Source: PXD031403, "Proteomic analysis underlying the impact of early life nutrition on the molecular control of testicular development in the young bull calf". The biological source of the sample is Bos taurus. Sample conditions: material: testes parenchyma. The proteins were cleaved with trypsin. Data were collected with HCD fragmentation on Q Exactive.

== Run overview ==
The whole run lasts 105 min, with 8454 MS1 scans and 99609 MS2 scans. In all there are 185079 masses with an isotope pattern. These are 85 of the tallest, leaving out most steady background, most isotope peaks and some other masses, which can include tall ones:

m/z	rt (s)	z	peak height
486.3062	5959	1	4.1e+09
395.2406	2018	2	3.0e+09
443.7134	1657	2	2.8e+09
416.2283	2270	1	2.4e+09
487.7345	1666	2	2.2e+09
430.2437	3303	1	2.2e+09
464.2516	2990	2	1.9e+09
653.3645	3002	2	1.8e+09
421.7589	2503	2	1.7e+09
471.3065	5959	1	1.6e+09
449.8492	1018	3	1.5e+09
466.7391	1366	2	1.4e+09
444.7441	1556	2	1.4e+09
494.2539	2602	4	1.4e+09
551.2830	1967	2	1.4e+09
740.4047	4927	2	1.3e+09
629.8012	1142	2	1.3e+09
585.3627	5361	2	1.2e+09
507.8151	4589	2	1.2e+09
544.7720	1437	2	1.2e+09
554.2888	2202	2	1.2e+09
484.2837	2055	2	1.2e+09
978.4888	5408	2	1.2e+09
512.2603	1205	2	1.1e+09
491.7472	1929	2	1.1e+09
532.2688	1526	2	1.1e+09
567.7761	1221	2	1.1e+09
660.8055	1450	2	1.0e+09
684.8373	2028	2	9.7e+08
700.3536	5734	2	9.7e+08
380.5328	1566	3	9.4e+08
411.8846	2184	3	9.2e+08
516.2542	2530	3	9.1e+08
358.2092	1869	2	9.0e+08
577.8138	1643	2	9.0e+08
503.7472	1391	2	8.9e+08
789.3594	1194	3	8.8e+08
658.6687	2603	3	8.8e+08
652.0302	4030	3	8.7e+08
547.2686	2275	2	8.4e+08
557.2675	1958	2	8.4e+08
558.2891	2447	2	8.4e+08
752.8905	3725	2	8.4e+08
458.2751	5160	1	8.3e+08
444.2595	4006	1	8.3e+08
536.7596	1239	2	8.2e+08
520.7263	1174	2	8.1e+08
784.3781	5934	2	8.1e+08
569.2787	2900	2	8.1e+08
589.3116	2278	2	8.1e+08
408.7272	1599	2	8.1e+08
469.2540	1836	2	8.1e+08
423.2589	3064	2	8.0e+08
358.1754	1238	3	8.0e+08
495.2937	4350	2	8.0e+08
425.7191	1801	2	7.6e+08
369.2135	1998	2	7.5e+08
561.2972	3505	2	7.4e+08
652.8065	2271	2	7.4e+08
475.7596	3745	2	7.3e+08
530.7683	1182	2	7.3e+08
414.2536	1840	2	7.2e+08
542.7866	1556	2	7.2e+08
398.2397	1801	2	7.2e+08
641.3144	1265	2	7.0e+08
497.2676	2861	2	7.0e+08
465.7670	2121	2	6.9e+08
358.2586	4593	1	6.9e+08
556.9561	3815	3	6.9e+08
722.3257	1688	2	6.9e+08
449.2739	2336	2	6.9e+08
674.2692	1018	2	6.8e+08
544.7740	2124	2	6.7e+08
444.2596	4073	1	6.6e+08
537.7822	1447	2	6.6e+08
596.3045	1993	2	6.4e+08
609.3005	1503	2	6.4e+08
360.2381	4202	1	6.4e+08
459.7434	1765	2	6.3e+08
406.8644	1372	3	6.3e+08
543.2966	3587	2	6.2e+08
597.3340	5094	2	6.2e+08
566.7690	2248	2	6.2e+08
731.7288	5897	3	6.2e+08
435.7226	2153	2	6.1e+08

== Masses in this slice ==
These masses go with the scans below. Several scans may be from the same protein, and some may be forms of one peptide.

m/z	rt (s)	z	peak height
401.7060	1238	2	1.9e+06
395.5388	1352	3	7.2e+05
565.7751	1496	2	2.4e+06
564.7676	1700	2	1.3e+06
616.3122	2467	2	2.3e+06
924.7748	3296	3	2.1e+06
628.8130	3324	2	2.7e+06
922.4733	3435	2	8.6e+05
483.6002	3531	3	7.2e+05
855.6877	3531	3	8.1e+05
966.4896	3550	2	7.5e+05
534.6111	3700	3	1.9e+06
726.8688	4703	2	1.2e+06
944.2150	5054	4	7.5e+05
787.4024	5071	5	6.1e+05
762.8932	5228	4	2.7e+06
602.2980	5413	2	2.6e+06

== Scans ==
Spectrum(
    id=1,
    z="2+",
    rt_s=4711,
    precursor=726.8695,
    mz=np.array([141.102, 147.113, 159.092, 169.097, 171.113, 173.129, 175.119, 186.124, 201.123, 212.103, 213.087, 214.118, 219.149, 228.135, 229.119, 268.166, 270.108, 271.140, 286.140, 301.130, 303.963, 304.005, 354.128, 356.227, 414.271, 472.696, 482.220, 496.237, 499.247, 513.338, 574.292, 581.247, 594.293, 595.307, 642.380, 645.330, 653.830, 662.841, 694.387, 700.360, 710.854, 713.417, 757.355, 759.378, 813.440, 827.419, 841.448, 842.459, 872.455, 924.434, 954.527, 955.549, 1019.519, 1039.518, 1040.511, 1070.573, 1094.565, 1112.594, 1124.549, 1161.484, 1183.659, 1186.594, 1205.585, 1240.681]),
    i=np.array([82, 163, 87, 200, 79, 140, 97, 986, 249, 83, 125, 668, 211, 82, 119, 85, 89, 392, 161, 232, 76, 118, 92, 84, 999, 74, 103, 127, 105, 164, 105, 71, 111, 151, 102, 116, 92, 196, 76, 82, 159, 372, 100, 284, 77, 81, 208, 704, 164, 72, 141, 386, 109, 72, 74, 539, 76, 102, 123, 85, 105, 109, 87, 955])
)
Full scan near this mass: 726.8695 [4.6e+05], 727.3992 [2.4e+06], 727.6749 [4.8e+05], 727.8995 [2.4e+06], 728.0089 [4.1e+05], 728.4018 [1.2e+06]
Interpretation: AGPN(+0.98)GTLFVVDAYK
Conf.: 0.90
From: Adipocyte plasma membrane-associated protein (APMAP, Q3T0E5)
Annotated peaks: y1 = 147.113, y4 = 496.237, b7-18 = 594.293, y5 = 595.307, y12-18^2 = 653.830, y12^2 = 662.841, y7 = 841.448, y8 = 954.527, y10 = 1112.594

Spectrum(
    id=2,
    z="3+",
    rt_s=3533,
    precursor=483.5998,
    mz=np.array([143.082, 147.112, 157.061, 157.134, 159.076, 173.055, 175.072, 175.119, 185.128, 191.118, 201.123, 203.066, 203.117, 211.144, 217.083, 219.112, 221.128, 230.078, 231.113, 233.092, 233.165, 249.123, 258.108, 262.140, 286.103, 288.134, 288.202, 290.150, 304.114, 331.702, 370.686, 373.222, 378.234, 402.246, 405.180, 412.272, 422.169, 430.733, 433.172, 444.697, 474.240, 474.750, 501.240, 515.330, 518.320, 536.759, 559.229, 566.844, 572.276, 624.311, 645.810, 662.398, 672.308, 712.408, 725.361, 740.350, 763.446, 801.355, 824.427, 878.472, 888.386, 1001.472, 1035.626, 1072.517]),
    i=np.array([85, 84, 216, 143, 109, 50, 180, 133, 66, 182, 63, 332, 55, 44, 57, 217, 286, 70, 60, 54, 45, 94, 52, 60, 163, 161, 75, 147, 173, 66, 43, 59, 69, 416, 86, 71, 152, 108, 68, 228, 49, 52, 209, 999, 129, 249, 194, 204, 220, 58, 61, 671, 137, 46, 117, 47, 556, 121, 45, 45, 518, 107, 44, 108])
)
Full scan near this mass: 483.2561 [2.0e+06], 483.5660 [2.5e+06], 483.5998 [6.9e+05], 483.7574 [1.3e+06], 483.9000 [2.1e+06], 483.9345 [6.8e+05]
Interpretation: DGGSPPLLTHVTVR
Conf.: 0.90
From: Protocadherin-16 (DCHS1, A0AAA9S2A5)
Annotated peaks: b2 = 173.055, y1 = 175.119, b3 = 230.078, y9^2 = 518.320, y10^2 = 566.844, b7 = 624.311, y6 = 712.408, y9 = 1035.626
Likely also present: SDTFINLR (2+), giving b2 = 203.066, y2 = 288.202, b3 = 304.114, y3 = 402.246, y4 = 515.330, y5 = 662.398, y6 = 763.446, y7 = 878.472

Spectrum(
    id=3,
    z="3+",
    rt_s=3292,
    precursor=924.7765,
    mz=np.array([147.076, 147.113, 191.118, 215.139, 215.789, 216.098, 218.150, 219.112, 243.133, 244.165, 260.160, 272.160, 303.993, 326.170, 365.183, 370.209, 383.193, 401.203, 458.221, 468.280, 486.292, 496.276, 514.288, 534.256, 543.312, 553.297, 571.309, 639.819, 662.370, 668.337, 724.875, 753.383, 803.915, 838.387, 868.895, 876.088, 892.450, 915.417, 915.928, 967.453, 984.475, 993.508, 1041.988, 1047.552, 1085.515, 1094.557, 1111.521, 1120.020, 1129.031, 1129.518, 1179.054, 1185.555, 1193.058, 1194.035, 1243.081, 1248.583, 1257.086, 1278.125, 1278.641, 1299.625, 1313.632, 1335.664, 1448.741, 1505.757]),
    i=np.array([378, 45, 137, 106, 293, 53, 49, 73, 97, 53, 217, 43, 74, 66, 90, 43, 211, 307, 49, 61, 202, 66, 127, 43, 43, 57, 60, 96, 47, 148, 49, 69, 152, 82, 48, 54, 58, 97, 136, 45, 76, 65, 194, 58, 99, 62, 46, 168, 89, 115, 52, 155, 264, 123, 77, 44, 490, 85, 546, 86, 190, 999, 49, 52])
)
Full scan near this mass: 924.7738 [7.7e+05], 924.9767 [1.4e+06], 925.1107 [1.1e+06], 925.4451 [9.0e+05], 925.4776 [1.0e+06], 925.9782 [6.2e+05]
Interpretation: AFSEVPDRAPDGRPEETLDSSQQLQ
Conf.: 0.90
From: Transmembrane protein 119 (TMEM119, A0ABI0P505)
Annotated peaks: y1 = 147.076, a2 = 191.118, b2 = 219.112, y2-17 = 243.133, y2 = 260.160, internal-EVP = 326.170, y3-18 = 370.209, b5 = 534.256, b16-17^2 = 868.895, b18^2 = 984.475, b19^2 = 1041.988, b20^2 = 1085.515, y20-17^2 = 1111.521, y20^2 = 1120.020, b21^2 = 1129.031, b11 = 1185.555, b22^2 = 1193.058, b23-17^2 = 1248.583, b23^2 = 1257.086, b24^2 = 1313.632

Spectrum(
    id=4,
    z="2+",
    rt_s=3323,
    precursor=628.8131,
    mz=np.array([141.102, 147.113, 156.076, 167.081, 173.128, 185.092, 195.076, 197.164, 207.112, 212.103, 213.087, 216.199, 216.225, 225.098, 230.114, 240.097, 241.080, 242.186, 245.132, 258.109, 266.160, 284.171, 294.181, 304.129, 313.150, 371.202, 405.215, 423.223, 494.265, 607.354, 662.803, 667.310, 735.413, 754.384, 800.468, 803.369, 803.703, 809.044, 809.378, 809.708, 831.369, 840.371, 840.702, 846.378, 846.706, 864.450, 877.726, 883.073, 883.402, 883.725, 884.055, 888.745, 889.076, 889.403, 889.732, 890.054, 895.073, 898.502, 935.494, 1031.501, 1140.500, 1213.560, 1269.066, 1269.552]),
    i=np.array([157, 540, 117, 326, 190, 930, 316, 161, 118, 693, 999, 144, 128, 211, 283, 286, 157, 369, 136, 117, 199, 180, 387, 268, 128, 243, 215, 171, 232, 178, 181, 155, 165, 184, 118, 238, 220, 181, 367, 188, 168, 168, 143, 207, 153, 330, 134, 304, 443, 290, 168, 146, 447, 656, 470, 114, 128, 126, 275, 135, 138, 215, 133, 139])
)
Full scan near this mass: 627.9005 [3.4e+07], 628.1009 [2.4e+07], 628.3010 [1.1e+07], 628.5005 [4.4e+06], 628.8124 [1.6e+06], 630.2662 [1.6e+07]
Interpretation: ASYAEQLSM(+15.99)LK
Conf.: 0.50
Competing matches: SFSAEQIAEFK (confidence 0.35)
More than one sequence is compatible with the scan.
From: Nuclear mitotic apparatus protein 1 (NUMA1, A0ABI0P0E9), if the peptide is right
Annotated peaks for the first candidate: y1 = 147.113, y2-18 = 242.186, b3-18 = 304.129, y4 = 494.265, y5 = 607.354, y6 = 735.413, y7 = 864.450, y8 = 935.494

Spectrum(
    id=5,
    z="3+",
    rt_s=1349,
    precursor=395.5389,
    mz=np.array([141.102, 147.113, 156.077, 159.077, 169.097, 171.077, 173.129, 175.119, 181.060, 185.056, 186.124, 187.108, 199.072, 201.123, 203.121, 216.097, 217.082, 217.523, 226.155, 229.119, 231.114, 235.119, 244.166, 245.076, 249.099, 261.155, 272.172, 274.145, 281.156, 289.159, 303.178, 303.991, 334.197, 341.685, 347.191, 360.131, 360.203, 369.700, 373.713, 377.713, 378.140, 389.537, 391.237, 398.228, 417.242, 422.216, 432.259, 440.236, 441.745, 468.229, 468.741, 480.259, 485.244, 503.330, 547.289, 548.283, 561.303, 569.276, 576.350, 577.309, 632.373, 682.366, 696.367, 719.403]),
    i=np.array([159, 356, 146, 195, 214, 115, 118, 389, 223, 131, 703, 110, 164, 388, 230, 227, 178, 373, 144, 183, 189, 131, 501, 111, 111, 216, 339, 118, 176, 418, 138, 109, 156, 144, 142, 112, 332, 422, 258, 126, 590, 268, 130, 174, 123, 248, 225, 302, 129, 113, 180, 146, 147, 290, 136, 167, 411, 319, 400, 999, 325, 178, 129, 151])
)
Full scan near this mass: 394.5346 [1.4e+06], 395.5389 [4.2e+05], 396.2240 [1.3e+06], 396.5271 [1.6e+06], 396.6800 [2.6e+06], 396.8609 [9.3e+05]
Interpretation: QSSSLLEHQR
Conf.: 0.99
From: C2H2-type domain-containing protein (ZNF275, F1N130)
Annotated peaks: y1 = 175.119, b2-17 = 199.072, b2 = 216.097, y2 = 303.178, y5^2 = 341.685, p-18^3 = 389.537, y6^2 = 398.228, y3 = 440.236, y7^2 = 441.745, b5-18 = 485.244, y4 = 569.276, y5 = 682.366

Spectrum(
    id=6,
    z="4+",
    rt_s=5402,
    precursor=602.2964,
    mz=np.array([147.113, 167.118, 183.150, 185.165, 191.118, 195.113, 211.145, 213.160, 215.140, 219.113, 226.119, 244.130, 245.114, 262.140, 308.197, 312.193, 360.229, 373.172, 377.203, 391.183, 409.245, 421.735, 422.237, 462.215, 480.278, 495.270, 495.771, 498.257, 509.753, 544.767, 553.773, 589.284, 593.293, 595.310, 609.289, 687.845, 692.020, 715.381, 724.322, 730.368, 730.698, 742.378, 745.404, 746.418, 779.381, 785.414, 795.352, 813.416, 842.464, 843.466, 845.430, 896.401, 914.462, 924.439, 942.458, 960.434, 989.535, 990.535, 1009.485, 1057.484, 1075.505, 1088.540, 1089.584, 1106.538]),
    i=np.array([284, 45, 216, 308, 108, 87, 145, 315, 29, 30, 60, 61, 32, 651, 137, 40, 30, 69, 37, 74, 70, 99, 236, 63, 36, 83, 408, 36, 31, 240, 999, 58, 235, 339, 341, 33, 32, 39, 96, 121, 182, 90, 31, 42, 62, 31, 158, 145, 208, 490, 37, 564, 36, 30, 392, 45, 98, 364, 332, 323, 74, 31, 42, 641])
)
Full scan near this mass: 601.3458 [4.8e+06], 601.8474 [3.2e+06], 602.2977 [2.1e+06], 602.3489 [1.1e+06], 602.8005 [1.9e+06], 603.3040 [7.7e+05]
Interpretation: AATEALGEKSPENPPVSGYDIMK isolated at M+2
Conf.: 0.20
Competing matches: AATEALGEKSPEN(+0.98)PPVSGYDIMK isolated at M+1 (confidence 0.15)
A deamidated peptide is hard to tell from a heavier isotope of the unmodified one.
From: Myosin phosphatase Rho-interacting protein (M-RIP, A7Z032), if the peptide is right
Annotated peaks for the first candidate: y1 = 147.113, b3-18 = 226.119, b3 = 244.130, b4 = 373.172, y10-18^2 = 544.767, y10^2 = 553.773, y7-18 = 795.352, y17^2 = 924.439, y9 = 1009.485, y10-18 = 1088.540, y10 = 1106.538

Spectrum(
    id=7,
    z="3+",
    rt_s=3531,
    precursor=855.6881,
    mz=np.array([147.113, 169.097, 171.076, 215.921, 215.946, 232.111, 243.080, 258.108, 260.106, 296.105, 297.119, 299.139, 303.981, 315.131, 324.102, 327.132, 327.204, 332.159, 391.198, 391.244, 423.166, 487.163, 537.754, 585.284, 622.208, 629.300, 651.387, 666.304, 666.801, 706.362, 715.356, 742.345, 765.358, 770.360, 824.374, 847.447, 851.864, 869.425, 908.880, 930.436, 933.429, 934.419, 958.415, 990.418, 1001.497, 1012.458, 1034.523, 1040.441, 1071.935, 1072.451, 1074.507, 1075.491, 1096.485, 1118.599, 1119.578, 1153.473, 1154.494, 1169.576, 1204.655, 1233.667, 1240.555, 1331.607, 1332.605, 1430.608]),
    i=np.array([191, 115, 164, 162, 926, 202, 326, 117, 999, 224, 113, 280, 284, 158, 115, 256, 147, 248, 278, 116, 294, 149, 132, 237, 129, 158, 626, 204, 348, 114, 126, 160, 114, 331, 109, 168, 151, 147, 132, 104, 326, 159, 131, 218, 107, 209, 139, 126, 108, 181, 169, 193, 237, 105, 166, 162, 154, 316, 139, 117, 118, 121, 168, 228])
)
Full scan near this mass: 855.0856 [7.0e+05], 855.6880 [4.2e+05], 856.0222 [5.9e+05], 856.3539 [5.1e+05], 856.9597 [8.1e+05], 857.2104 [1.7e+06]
Interpretation: VC(+57.02)YYYDGDVGNYYYGQGHPM(+15.99)K
Conf.: 0.70
Competing matches: VC(+57.02)YYYDGDVGNYYYGQGHP(+15.99)MK (confidence 0.25)
Positional isomers that this scan does not fully resolve.
From: Histone deacetylase 1 (HDAC1, Q32PJ8)
Annotated peaks for the first candidate: y1 = 147.113, a2 = 232.111, b2 = 260.106, y3-64 = 327.204, y3 = 391.198, b3 = 423.166, internal-C(+57.02)YY = 487.163, y5 = 585.284, y7-64 = 706.362, y13^2 = 765.358, y7 = 770.360, y8-64 = 869.425, y16^2 = 908.880, y8 = 933.429, y17-64^2 = 958.415, y17^2 = 990.418, y18^2 = 1071.935, y9 = 1096.485, y19^2 = 1153.473, y12 = 1430.608

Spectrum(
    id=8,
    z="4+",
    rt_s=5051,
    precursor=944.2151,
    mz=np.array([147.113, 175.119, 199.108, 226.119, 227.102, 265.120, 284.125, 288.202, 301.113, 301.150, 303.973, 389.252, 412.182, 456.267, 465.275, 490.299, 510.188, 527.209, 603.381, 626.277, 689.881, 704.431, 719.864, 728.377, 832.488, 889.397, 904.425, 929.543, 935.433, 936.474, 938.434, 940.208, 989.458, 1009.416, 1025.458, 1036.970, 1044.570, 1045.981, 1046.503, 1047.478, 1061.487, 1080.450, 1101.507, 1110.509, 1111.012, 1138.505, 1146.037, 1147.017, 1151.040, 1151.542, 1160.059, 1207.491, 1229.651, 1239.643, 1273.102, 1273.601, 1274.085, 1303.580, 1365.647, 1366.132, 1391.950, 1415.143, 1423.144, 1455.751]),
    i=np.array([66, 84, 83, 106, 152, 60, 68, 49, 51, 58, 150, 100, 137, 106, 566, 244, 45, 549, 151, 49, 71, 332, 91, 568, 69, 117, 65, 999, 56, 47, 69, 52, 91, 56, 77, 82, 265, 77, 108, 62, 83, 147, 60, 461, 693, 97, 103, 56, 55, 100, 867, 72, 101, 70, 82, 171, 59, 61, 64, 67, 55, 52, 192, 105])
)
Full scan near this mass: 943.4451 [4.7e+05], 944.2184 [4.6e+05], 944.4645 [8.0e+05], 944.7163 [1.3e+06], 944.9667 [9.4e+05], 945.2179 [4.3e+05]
Interpretation: VAVEDENDHAPTFGSAHLSLEVPEGQDPQTLTTLR
Conf.: 0.99
From: Protocadherin-16 (DCHS1, A0AAA9S2A5)
Annotated peaks: y1 = 175.119, internal-PT = 199.108, internal-PQ = 226.119, internal-PE = 227.102, internal-PEG = 284.125, y2 = 288.202, internal-GQD = 301.113, y3 = 389.252, internal-PEGQ = 412.182, y8-18^2 = 456.267, y8^2 = 465.275, y4 = 490.299, internal-PEGQD = 527.209, y5 = 603.381, y6 = 704.431, y13-17^2 = 719.864, y13^2 = 728.377, y7 = 832.488, b17^2 = 889.397, y8 = 929.543, b19^2 = 989.458, b9 = 1009.416, b20-18^2 = 1036.970, y9 = 1044.570, b20^2 = 1045.981, b10 = 1080.450, b21-18^2 = 1101.507, b21^2 = 1110.509, b21^2 M+1 = 1111.012, b22-18^2 = 1151.040, b22-17^2 = 1151.542, b22^2 = 1160.059, y11 = 1229.651, y23-18^2 = 1239.643, b24^2 = 1273.102, b24^2 M+1 = 1273.601, b26^2 = 1365.647, b27^2 = 1423.144, y13 = 1455.751

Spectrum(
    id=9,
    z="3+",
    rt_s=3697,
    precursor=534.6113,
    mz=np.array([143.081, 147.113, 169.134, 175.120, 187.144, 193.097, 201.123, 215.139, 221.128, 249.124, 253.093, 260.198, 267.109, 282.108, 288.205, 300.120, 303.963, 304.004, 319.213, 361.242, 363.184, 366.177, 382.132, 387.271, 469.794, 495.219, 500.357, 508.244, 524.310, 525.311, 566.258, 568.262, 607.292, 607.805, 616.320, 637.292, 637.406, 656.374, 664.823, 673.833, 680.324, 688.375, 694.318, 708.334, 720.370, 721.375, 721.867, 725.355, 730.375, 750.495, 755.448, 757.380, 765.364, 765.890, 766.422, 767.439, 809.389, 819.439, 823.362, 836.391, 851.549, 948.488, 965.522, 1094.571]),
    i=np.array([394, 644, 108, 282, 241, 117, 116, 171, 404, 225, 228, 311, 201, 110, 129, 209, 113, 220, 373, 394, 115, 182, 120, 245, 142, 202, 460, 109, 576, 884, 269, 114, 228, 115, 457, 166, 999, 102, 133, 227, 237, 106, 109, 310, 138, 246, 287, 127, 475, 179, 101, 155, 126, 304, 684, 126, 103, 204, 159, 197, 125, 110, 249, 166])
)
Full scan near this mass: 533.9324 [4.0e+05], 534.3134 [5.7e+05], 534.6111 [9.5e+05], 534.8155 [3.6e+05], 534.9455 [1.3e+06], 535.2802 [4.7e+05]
Interpretation: AALDHEAQELYTLK
Conf.: 0.99
From: Protocadherin-16 (DCHS1, A0AAA9S2A5)
Annotated peaks: b2 = 143.081, y1 = 147.113, internal-TL-28 = 187.144, internal-TL = 215.139, internal-DH = 253.093, y2 = 260.198, internal-HE = 267.109, y3 = 361.242, internal-LDH = 366.177, internal-DHE = 382.132, internal-LDHE = 495.219, b5 = 508.244, y4 = 524.310, y10-17^2 = 607.805, y10^2 = 616.320, b6 = 637.292, y11-18^2 = 664.823, y11^2 = 673.833, b7 = 708.334, y12-18^2 = 721.375, y12-17^2 = 721.867, y12^2 = 730.375, y13-17^2 = 757.380, y13^2 = 765.890, y6 = 766.422, b8 = 836.391, y8-17 = 948.488, y8 = 965.522, y9 = 1094.571

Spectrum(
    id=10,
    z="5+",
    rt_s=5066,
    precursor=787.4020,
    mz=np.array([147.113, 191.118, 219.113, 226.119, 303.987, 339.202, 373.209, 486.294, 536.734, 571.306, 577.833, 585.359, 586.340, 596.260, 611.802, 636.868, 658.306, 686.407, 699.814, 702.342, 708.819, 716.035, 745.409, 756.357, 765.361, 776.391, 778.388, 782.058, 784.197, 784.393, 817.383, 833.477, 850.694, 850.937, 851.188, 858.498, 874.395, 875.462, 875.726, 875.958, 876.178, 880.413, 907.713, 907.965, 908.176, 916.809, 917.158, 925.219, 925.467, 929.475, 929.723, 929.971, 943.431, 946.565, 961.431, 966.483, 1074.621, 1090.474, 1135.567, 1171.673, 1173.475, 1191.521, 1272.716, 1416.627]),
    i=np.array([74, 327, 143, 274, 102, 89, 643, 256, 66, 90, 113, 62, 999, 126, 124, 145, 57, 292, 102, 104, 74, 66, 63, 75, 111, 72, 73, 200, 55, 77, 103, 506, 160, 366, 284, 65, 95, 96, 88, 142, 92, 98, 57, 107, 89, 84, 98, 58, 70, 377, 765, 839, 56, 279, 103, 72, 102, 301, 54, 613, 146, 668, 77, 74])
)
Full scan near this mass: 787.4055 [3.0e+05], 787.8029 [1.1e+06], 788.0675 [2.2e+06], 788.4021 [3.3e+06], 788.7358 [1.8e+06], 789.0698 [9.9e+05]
Interpretation: AFSEVPDRAPDGRPEETLDSSQQLQAHILAATQNLK
Conf.: 0.60
From: Transmembrane protein 119 (TMEM119, A0ABI0P505), if the peptide is right
Annotated peaks: y1 = 147.113, a2 = 191.118, b2 = 219.113, y7^2 = 373.209, y9^2 = 486.294, y7 = 745.409, y8 = 858.498, y25^3 = 916.809
Likely also present: KIEEAMDGSETPQLFTVLPEK (3+), giving b5 = 571.306, y5 = 585.359, y6 = 686.407, b6 = 702.342, b8 = 874.395, y11 = 1272.716, b13 = 1416.627

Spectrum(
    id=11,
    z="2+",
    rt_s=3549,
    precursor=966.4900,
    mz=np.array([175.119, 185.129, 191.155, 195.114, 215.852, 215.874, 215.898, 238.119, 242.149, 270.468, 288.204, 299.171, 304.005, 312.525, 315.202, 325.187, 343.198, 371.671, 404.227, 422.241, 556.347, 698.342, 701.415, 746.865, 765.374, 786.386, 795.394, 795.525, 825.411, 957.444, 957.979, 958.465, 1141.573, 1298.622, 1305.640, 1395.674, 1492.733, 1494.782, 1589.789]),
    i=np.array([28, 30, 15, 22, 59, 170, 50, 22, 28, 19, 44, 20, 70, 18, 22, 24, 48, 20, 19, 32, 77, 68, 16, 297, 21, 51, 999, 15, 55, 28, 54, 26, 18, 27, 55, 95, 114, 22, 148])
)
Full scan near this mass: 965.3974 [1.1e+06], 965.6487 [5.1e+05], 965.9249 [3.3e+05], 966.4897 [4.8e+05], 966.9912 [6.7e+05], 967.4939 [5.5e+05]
Interpretation: LAGTPPPGTTVDSYTGEIR
Conf.: 0.99
From: Protocadherin-16 (DCHS1, A0AAA9S2A5)
Annotated peaks: y1 = 175.119, b2 = 185.129, internal-PP = 195.114, b3 = 242.149, y2 = 288.204, a4 = 315.202, b4-18 = 325.187, b4 = 343.198, b5-18 = 422.241, y13^2 = 698.342, y14^2 = 746.865, y15-18^2 = 786.386, y15^2 = 795.394, y7 = 825.411, p-17^2 = 957.979, y12 = 1298.622, y13 = 1395.674, y14 = 1492.733, y15 = 1589.789

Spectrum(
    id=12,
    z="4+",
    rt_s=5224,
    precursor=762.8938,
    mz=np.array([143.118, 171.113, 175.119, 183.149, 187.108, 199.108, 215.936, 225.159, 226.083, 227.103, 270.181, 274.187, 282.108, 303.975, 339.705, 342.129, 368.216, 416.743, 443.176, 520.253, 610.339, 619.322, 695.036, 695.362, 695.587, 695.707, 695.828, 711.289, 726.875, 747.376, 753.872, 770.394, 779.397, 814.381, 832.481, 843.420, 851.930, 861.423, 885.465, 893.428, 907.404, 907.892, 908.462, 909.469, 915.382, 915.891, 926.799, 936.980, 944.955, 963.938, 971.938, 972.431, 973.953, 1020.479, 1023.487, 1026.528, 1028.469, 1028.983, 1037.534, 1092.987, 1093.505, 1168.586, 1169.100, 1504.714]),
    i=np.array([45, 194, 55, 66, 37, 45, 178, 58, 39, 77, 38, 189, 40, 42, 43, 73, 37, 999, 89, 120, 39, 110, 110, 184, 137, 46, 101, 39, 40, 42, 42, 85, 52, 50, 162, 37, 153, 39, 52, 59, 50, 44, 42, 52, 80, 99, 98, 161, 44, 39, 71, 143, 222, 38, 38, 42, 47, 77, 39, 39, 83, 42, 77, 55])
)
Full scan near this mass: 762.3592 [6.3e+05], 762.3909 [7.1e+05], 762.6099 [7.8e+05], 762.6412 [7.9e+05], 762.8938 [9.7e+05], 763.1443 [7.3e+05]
Interpretation: VAVPEDTPVGAELLHVEASDADPGPHGLVR isolated at M+1
Conf.: 0.90
From: Protocadherin-16 (DCHS1, A0AAA9S2A5)
Annotated peaks: a2 = 143.118, b2 = 171.113, y1 = 175.119, b3 = 270.181, y2 = 274.187, y6^2 = 339.705, internal-PED = 342.129, y7^2 = 368.216, y8^2 = 416.743, internal-PEDT = 443.176, y23^3 = 779.397, y8 = 832.481, y17^2 = 885.465, b9 = 908.462, b9 M+1 = 909.469, y27^3 = 926.799, y23^2 = 1168.586

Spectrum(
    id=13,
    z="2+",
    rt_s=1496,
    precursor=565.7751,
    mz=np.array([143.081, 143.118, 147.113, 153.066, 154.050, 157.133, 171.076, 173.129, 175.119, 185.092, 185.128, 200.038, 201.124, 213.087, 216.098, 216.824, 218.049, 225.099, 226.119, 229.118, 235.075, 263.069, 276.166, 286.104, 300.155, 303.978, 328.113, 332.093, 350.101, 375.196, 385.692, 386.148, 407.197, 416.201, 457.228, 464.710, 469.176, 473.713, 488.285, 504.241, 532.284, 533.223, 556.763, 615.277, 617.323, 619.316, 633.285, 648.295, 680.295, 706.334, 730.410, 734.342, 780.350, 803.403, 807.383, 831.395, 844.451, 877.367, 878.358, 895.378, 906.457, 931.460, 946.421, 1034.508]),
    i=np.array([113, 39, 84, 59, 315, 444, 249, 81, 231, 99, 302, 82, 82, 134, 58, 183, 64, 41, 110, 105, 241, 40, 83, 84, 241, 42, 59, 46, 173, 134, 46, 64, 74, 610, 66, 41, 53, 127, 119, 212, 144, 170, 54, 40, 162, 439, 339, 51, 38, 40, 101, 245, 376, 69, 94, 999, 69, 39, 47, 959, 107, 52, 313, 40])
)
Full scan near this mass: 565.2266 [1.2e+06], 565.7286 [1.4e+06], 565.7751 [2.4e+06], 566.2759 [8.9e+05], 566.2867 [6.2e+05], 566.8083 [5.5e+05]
Interpretation: ALDPDSGVNSR
Conf.: 0.99
From: Protocadherin-16 (DCHS1, A0AAA9S2A5)
Annotated peaks: a2 = 157.133, y1 = 175.119, internal-DP-28 = 185.092, b2 = 185.128, internal-LD-28 = 201.124, internal-DP = 213.087, internal-LD = 229.118, b3 = 300.155, internal-DPD = 328.113, y8-18^2 = 407.197, y8^2 = 416.201, y9-18^2 = 464.710, y9^2 = 473.713, y5 = 532.284, y6 = 619.316, y7 = 734.342, y8 = 831.395, y9 = 946.421

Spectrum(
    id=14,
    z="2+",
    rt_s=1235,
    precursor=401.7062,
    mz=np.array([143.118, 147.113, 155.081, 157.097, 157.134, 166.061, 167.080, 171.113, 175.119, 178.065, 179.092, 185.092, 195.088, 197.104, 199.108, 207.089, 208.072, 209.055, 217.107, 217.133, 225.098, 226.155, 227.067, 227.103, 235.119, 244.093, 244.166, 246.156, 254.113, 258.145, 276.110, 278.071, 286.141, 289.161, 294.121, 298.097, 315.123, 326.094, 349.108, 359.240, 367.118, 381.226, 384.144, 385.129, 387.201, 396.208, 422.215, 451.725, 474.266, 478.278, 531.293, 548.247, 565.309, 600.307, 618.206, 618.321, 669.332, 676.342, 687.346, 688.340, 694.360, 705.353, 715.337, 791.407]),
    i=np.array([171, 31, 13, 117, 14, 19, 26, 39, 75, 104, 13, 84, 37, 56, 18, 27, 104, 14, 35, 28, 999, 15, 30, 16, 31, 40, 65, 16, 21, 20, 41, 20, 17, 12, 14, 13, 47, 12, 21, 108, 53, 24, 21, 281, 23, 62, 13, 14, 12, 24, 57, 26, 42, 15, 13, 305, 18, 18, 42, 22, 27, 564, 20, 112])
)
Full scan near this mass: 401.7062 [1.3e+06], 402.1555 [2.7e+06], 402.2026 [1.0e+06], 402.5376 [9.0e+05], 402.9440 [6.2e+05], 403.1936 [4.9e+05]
Interpretation: PSSGDLAR
Conf.: 0.99
From: Transmembrane protein 119 (TMEM119, A0ABI0P505)
Annotated peaks: a2 = 157.097, b2-18 = 167.080, y1 = 175.119, b2 = 185.092, y2 = 246.156, b3-18 = 254.113, internal-GDL = 286.141, y3 = 359.240, y4 = 474.266, y5 = 531.293, y6-18 = 600.307, y6 = 618.321, y7-18 = 687.346, y7 = 705.353

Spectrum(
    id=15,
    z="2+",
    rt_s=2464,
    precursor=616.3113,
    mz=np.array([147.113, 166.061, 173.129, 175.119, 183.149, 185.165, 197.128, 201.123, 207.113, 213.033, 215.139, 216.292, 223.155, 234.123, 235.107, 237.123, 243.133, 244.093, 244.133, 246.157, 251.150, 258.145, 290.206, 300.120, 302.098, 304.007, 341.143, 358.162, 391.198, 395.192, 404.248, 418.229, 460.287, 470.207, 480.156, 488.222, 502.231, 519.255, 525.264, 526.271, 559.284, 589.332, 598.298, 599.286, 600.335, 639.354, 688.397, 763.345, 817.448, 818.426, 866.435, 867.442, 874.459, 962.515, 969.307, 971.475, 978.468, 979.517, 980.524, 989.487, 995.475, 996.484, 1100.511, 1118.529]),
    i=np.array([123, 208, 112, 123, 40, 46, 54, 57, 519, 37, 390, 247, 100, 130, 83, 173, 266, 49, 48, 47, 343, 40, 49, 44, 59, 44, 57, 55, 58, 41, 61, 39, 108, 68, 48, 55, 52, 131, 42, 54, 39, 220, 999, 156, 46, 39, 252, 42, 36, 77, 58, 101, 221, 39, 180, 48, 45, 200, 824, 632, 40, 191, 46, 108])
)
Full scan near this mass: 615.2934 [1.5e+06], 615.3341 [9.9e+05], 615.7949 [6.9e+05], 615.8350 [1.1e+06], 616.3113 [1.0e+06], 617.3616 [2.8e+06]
Interpretation: LEN(+0.98)GEVETIAR
Conf.: 0.99
From: Adipocyte plasma membrane-associated protein (APMAP, Q3T0E5)
Annotated peaks: y1 = 175.119, a2 = 215.139, b2 = 243.133, y2 = 246.157, internal-EN(+0.98)G = 302.098, b3 = 358.162, y4 = 460.287, y5 = 589.332, y6 = 688.397, y8 = 874.459, y9-18 = 971.475, y9 = 989.487, y10-18 = 1100.511, y10 = 1118.529

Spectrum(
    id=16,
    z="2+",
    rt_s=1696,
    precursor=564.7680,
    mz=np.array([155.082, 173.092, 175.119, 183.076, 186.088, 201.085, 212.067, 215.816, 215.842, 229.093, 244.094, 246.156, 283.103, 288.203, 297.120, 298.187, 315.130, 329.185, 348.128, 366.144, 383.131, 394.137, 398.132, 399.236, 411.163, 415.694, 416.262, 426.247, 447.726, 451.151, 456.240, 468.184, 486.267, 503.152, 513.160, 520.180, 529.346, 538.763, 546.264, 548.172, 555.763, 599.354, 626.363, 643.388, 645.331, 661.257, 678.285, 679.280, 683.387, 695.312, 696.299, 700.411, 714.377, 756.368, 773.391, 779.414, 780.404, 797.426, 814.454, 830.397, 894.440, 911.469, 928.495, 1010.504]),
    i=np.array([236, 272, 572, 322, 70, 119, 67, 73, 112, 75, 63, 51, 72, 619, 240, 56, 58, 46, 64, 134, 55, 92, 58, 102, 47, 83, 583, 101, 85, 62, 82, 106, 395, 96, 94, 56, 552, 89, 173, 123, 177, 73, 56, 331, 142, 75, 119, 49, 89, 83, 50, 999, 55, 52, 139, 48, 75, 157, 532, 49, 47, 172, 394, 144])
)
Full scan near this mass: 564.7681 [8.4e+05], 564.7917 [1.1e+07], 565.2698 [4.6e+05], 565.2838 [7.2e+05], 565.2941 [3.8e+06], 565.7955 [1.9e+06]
Interpretation: QGNDDIPVDR
Conf.: 0.90
From: Large ribosomal subunit protein mL62 (MRPL58, Q3T116)
Annotated peaks: y1 = 175.119, b2 = 186.088, b3-17 = 283.103, b4-17 = 398.132, y4 = 486.267, b5-17 = 513.160, p-18^2 = 555.763, y5 = 599.354, y6 = 714.377
Likely also present: EANNGNLQLR (2+), giving b2 = 201.085, y2 = 288.203, b3 = 315.130, y3 = 416.262, y4 = 529.346, y5 = 643.388, y6 = 700.411, y7 = 814.454, y8 = 928.495

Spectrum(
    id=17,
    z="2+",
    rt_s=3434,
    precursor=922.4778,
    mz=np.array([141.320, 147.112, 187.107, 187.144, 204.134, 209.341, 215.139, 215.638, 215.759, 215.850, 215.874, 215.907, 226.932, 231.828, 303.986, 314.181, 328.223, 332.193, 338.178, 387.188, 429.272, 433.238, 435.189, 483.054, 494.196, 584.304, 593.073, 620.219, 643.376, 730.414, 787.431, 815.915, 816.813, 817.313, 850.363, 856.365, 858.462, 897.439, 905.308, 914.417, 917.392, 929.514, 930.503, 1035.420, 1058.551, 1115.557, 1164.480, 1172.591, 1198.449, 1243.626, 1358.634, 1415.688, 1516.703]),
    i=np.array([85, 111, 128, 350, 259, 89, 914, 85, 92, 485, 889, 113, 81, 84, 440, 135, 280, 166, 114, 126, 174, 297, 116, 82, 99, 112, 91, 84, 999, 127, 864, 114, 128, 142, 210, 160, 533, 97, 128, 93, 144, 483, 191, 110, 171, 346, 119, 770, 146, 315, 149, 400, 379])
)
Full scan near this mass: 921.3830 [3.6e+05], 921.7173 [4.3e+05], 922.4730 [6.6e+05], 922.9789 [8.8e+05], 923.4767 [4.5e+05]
Interpretation: TLLTGDAGGEAAGSPLTQGK
Conf.: 0.99
From: Myosin phosphatase Rho-interacting protein (M-RIP, A7Z032)
Annotated peaks: y1 = 147.112, y2-17 = 187.107, a2 = 187.144, y2 = 204.134, b2 = 215.139, y3-18 = 314.181, b3 = 328.223, y3 = 332.193, internal-LTGD = 387.188, b4 = 429.272, y4 = 433.238, y6 = 643.376, y7 = 730.414, y8 = 787.431, y9 = 858.462, b10-18 = 897.439, y10 = 929.514, y11 = 1058.551, y12 = 1115.557, y13 = 1172.591, y14 = 1243.626, y15 = 1358.634, y16 = 1415.688, y17 = 1516.703

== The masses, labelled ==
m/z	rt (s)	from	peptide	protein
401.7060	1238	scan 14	PSSGDLAR	TMEM119
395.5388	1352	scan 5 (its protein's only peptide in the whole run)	QSSSLLEHQR	ZNF275 (rests on one peptide)
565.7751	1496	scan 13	ALDPDSGVNSR	DCHS1
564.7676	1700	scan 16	QGNDDIPVDR	MRPL58
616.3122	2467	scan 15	LEN(+0.98)GEVETIAR	APMAP
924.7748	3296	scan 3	AFSEVPDRAPDGRPEETLDSSQQLQ	TMEM119
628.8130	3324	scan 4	ASYAEQLSM(+15.99)LK (uncertain)	NUMA1, if the peptide is right
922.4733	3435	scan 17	TLLTGDAGGEAAGSPLTQGK	M-RIP
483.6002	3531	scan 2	DGGSPPLLTHVTVR	DCHS1
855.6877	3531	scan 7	VC(+57.02)YYYDGDVGNYYYGQGHPM(+15.99)K (site uncertain)	HDAC1
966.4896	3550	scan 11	LAGTPPPGTTVDSYTGEIR	DCHS1
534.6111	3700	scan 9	AALDHEAQELYTLK	DCHS1
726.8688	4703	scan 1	AGPN(+0.98)GTLFVVDAYK	APMAP
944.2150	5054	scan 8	VAVEDENDHAPTFGSAHLSLEVPEGQDPQTLTTLR	DCHS1
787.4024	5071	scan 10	AFSEVPDRAPDGRPEETLDSSQQLQAHILAATQNLK (uncertain)	TMEM119, if the peptide is right
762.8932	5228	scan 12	VAVPEDTPVGAELLHVEASDADPGPHGLVR isolated at M+1	DCHS1
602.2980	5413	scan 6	AATEALGEKSPENPPVSGYDIMK isolated at M+2 (only a guess)	M-RIP, if the peptide is right

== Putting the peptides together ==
- Scans 1 and 15: 2 peptides of Adipocyte plasma membrane-associated protein (APMAP, Q3T0E5). These scans cover residues 123-133 and 156-169 of its 412 residues.
- Scans 2, 8, 9, 11, 12 and 13: 6 peptides of Protocadherin-16 (DCHS1, A0AAA9S2A5). These scans cover residues 995-1005, 1135-1148, 1802-1850, 2080-2098 and 2686-2715 of its 3375 residues.
- Scans 3 and 14: 2 peptides of Transmembrane protein 119 (TMEM119, A0ABI0P505). These scans cover residues 163-187 and 205-212 of its 302 residues. Scan 10 may belong here too.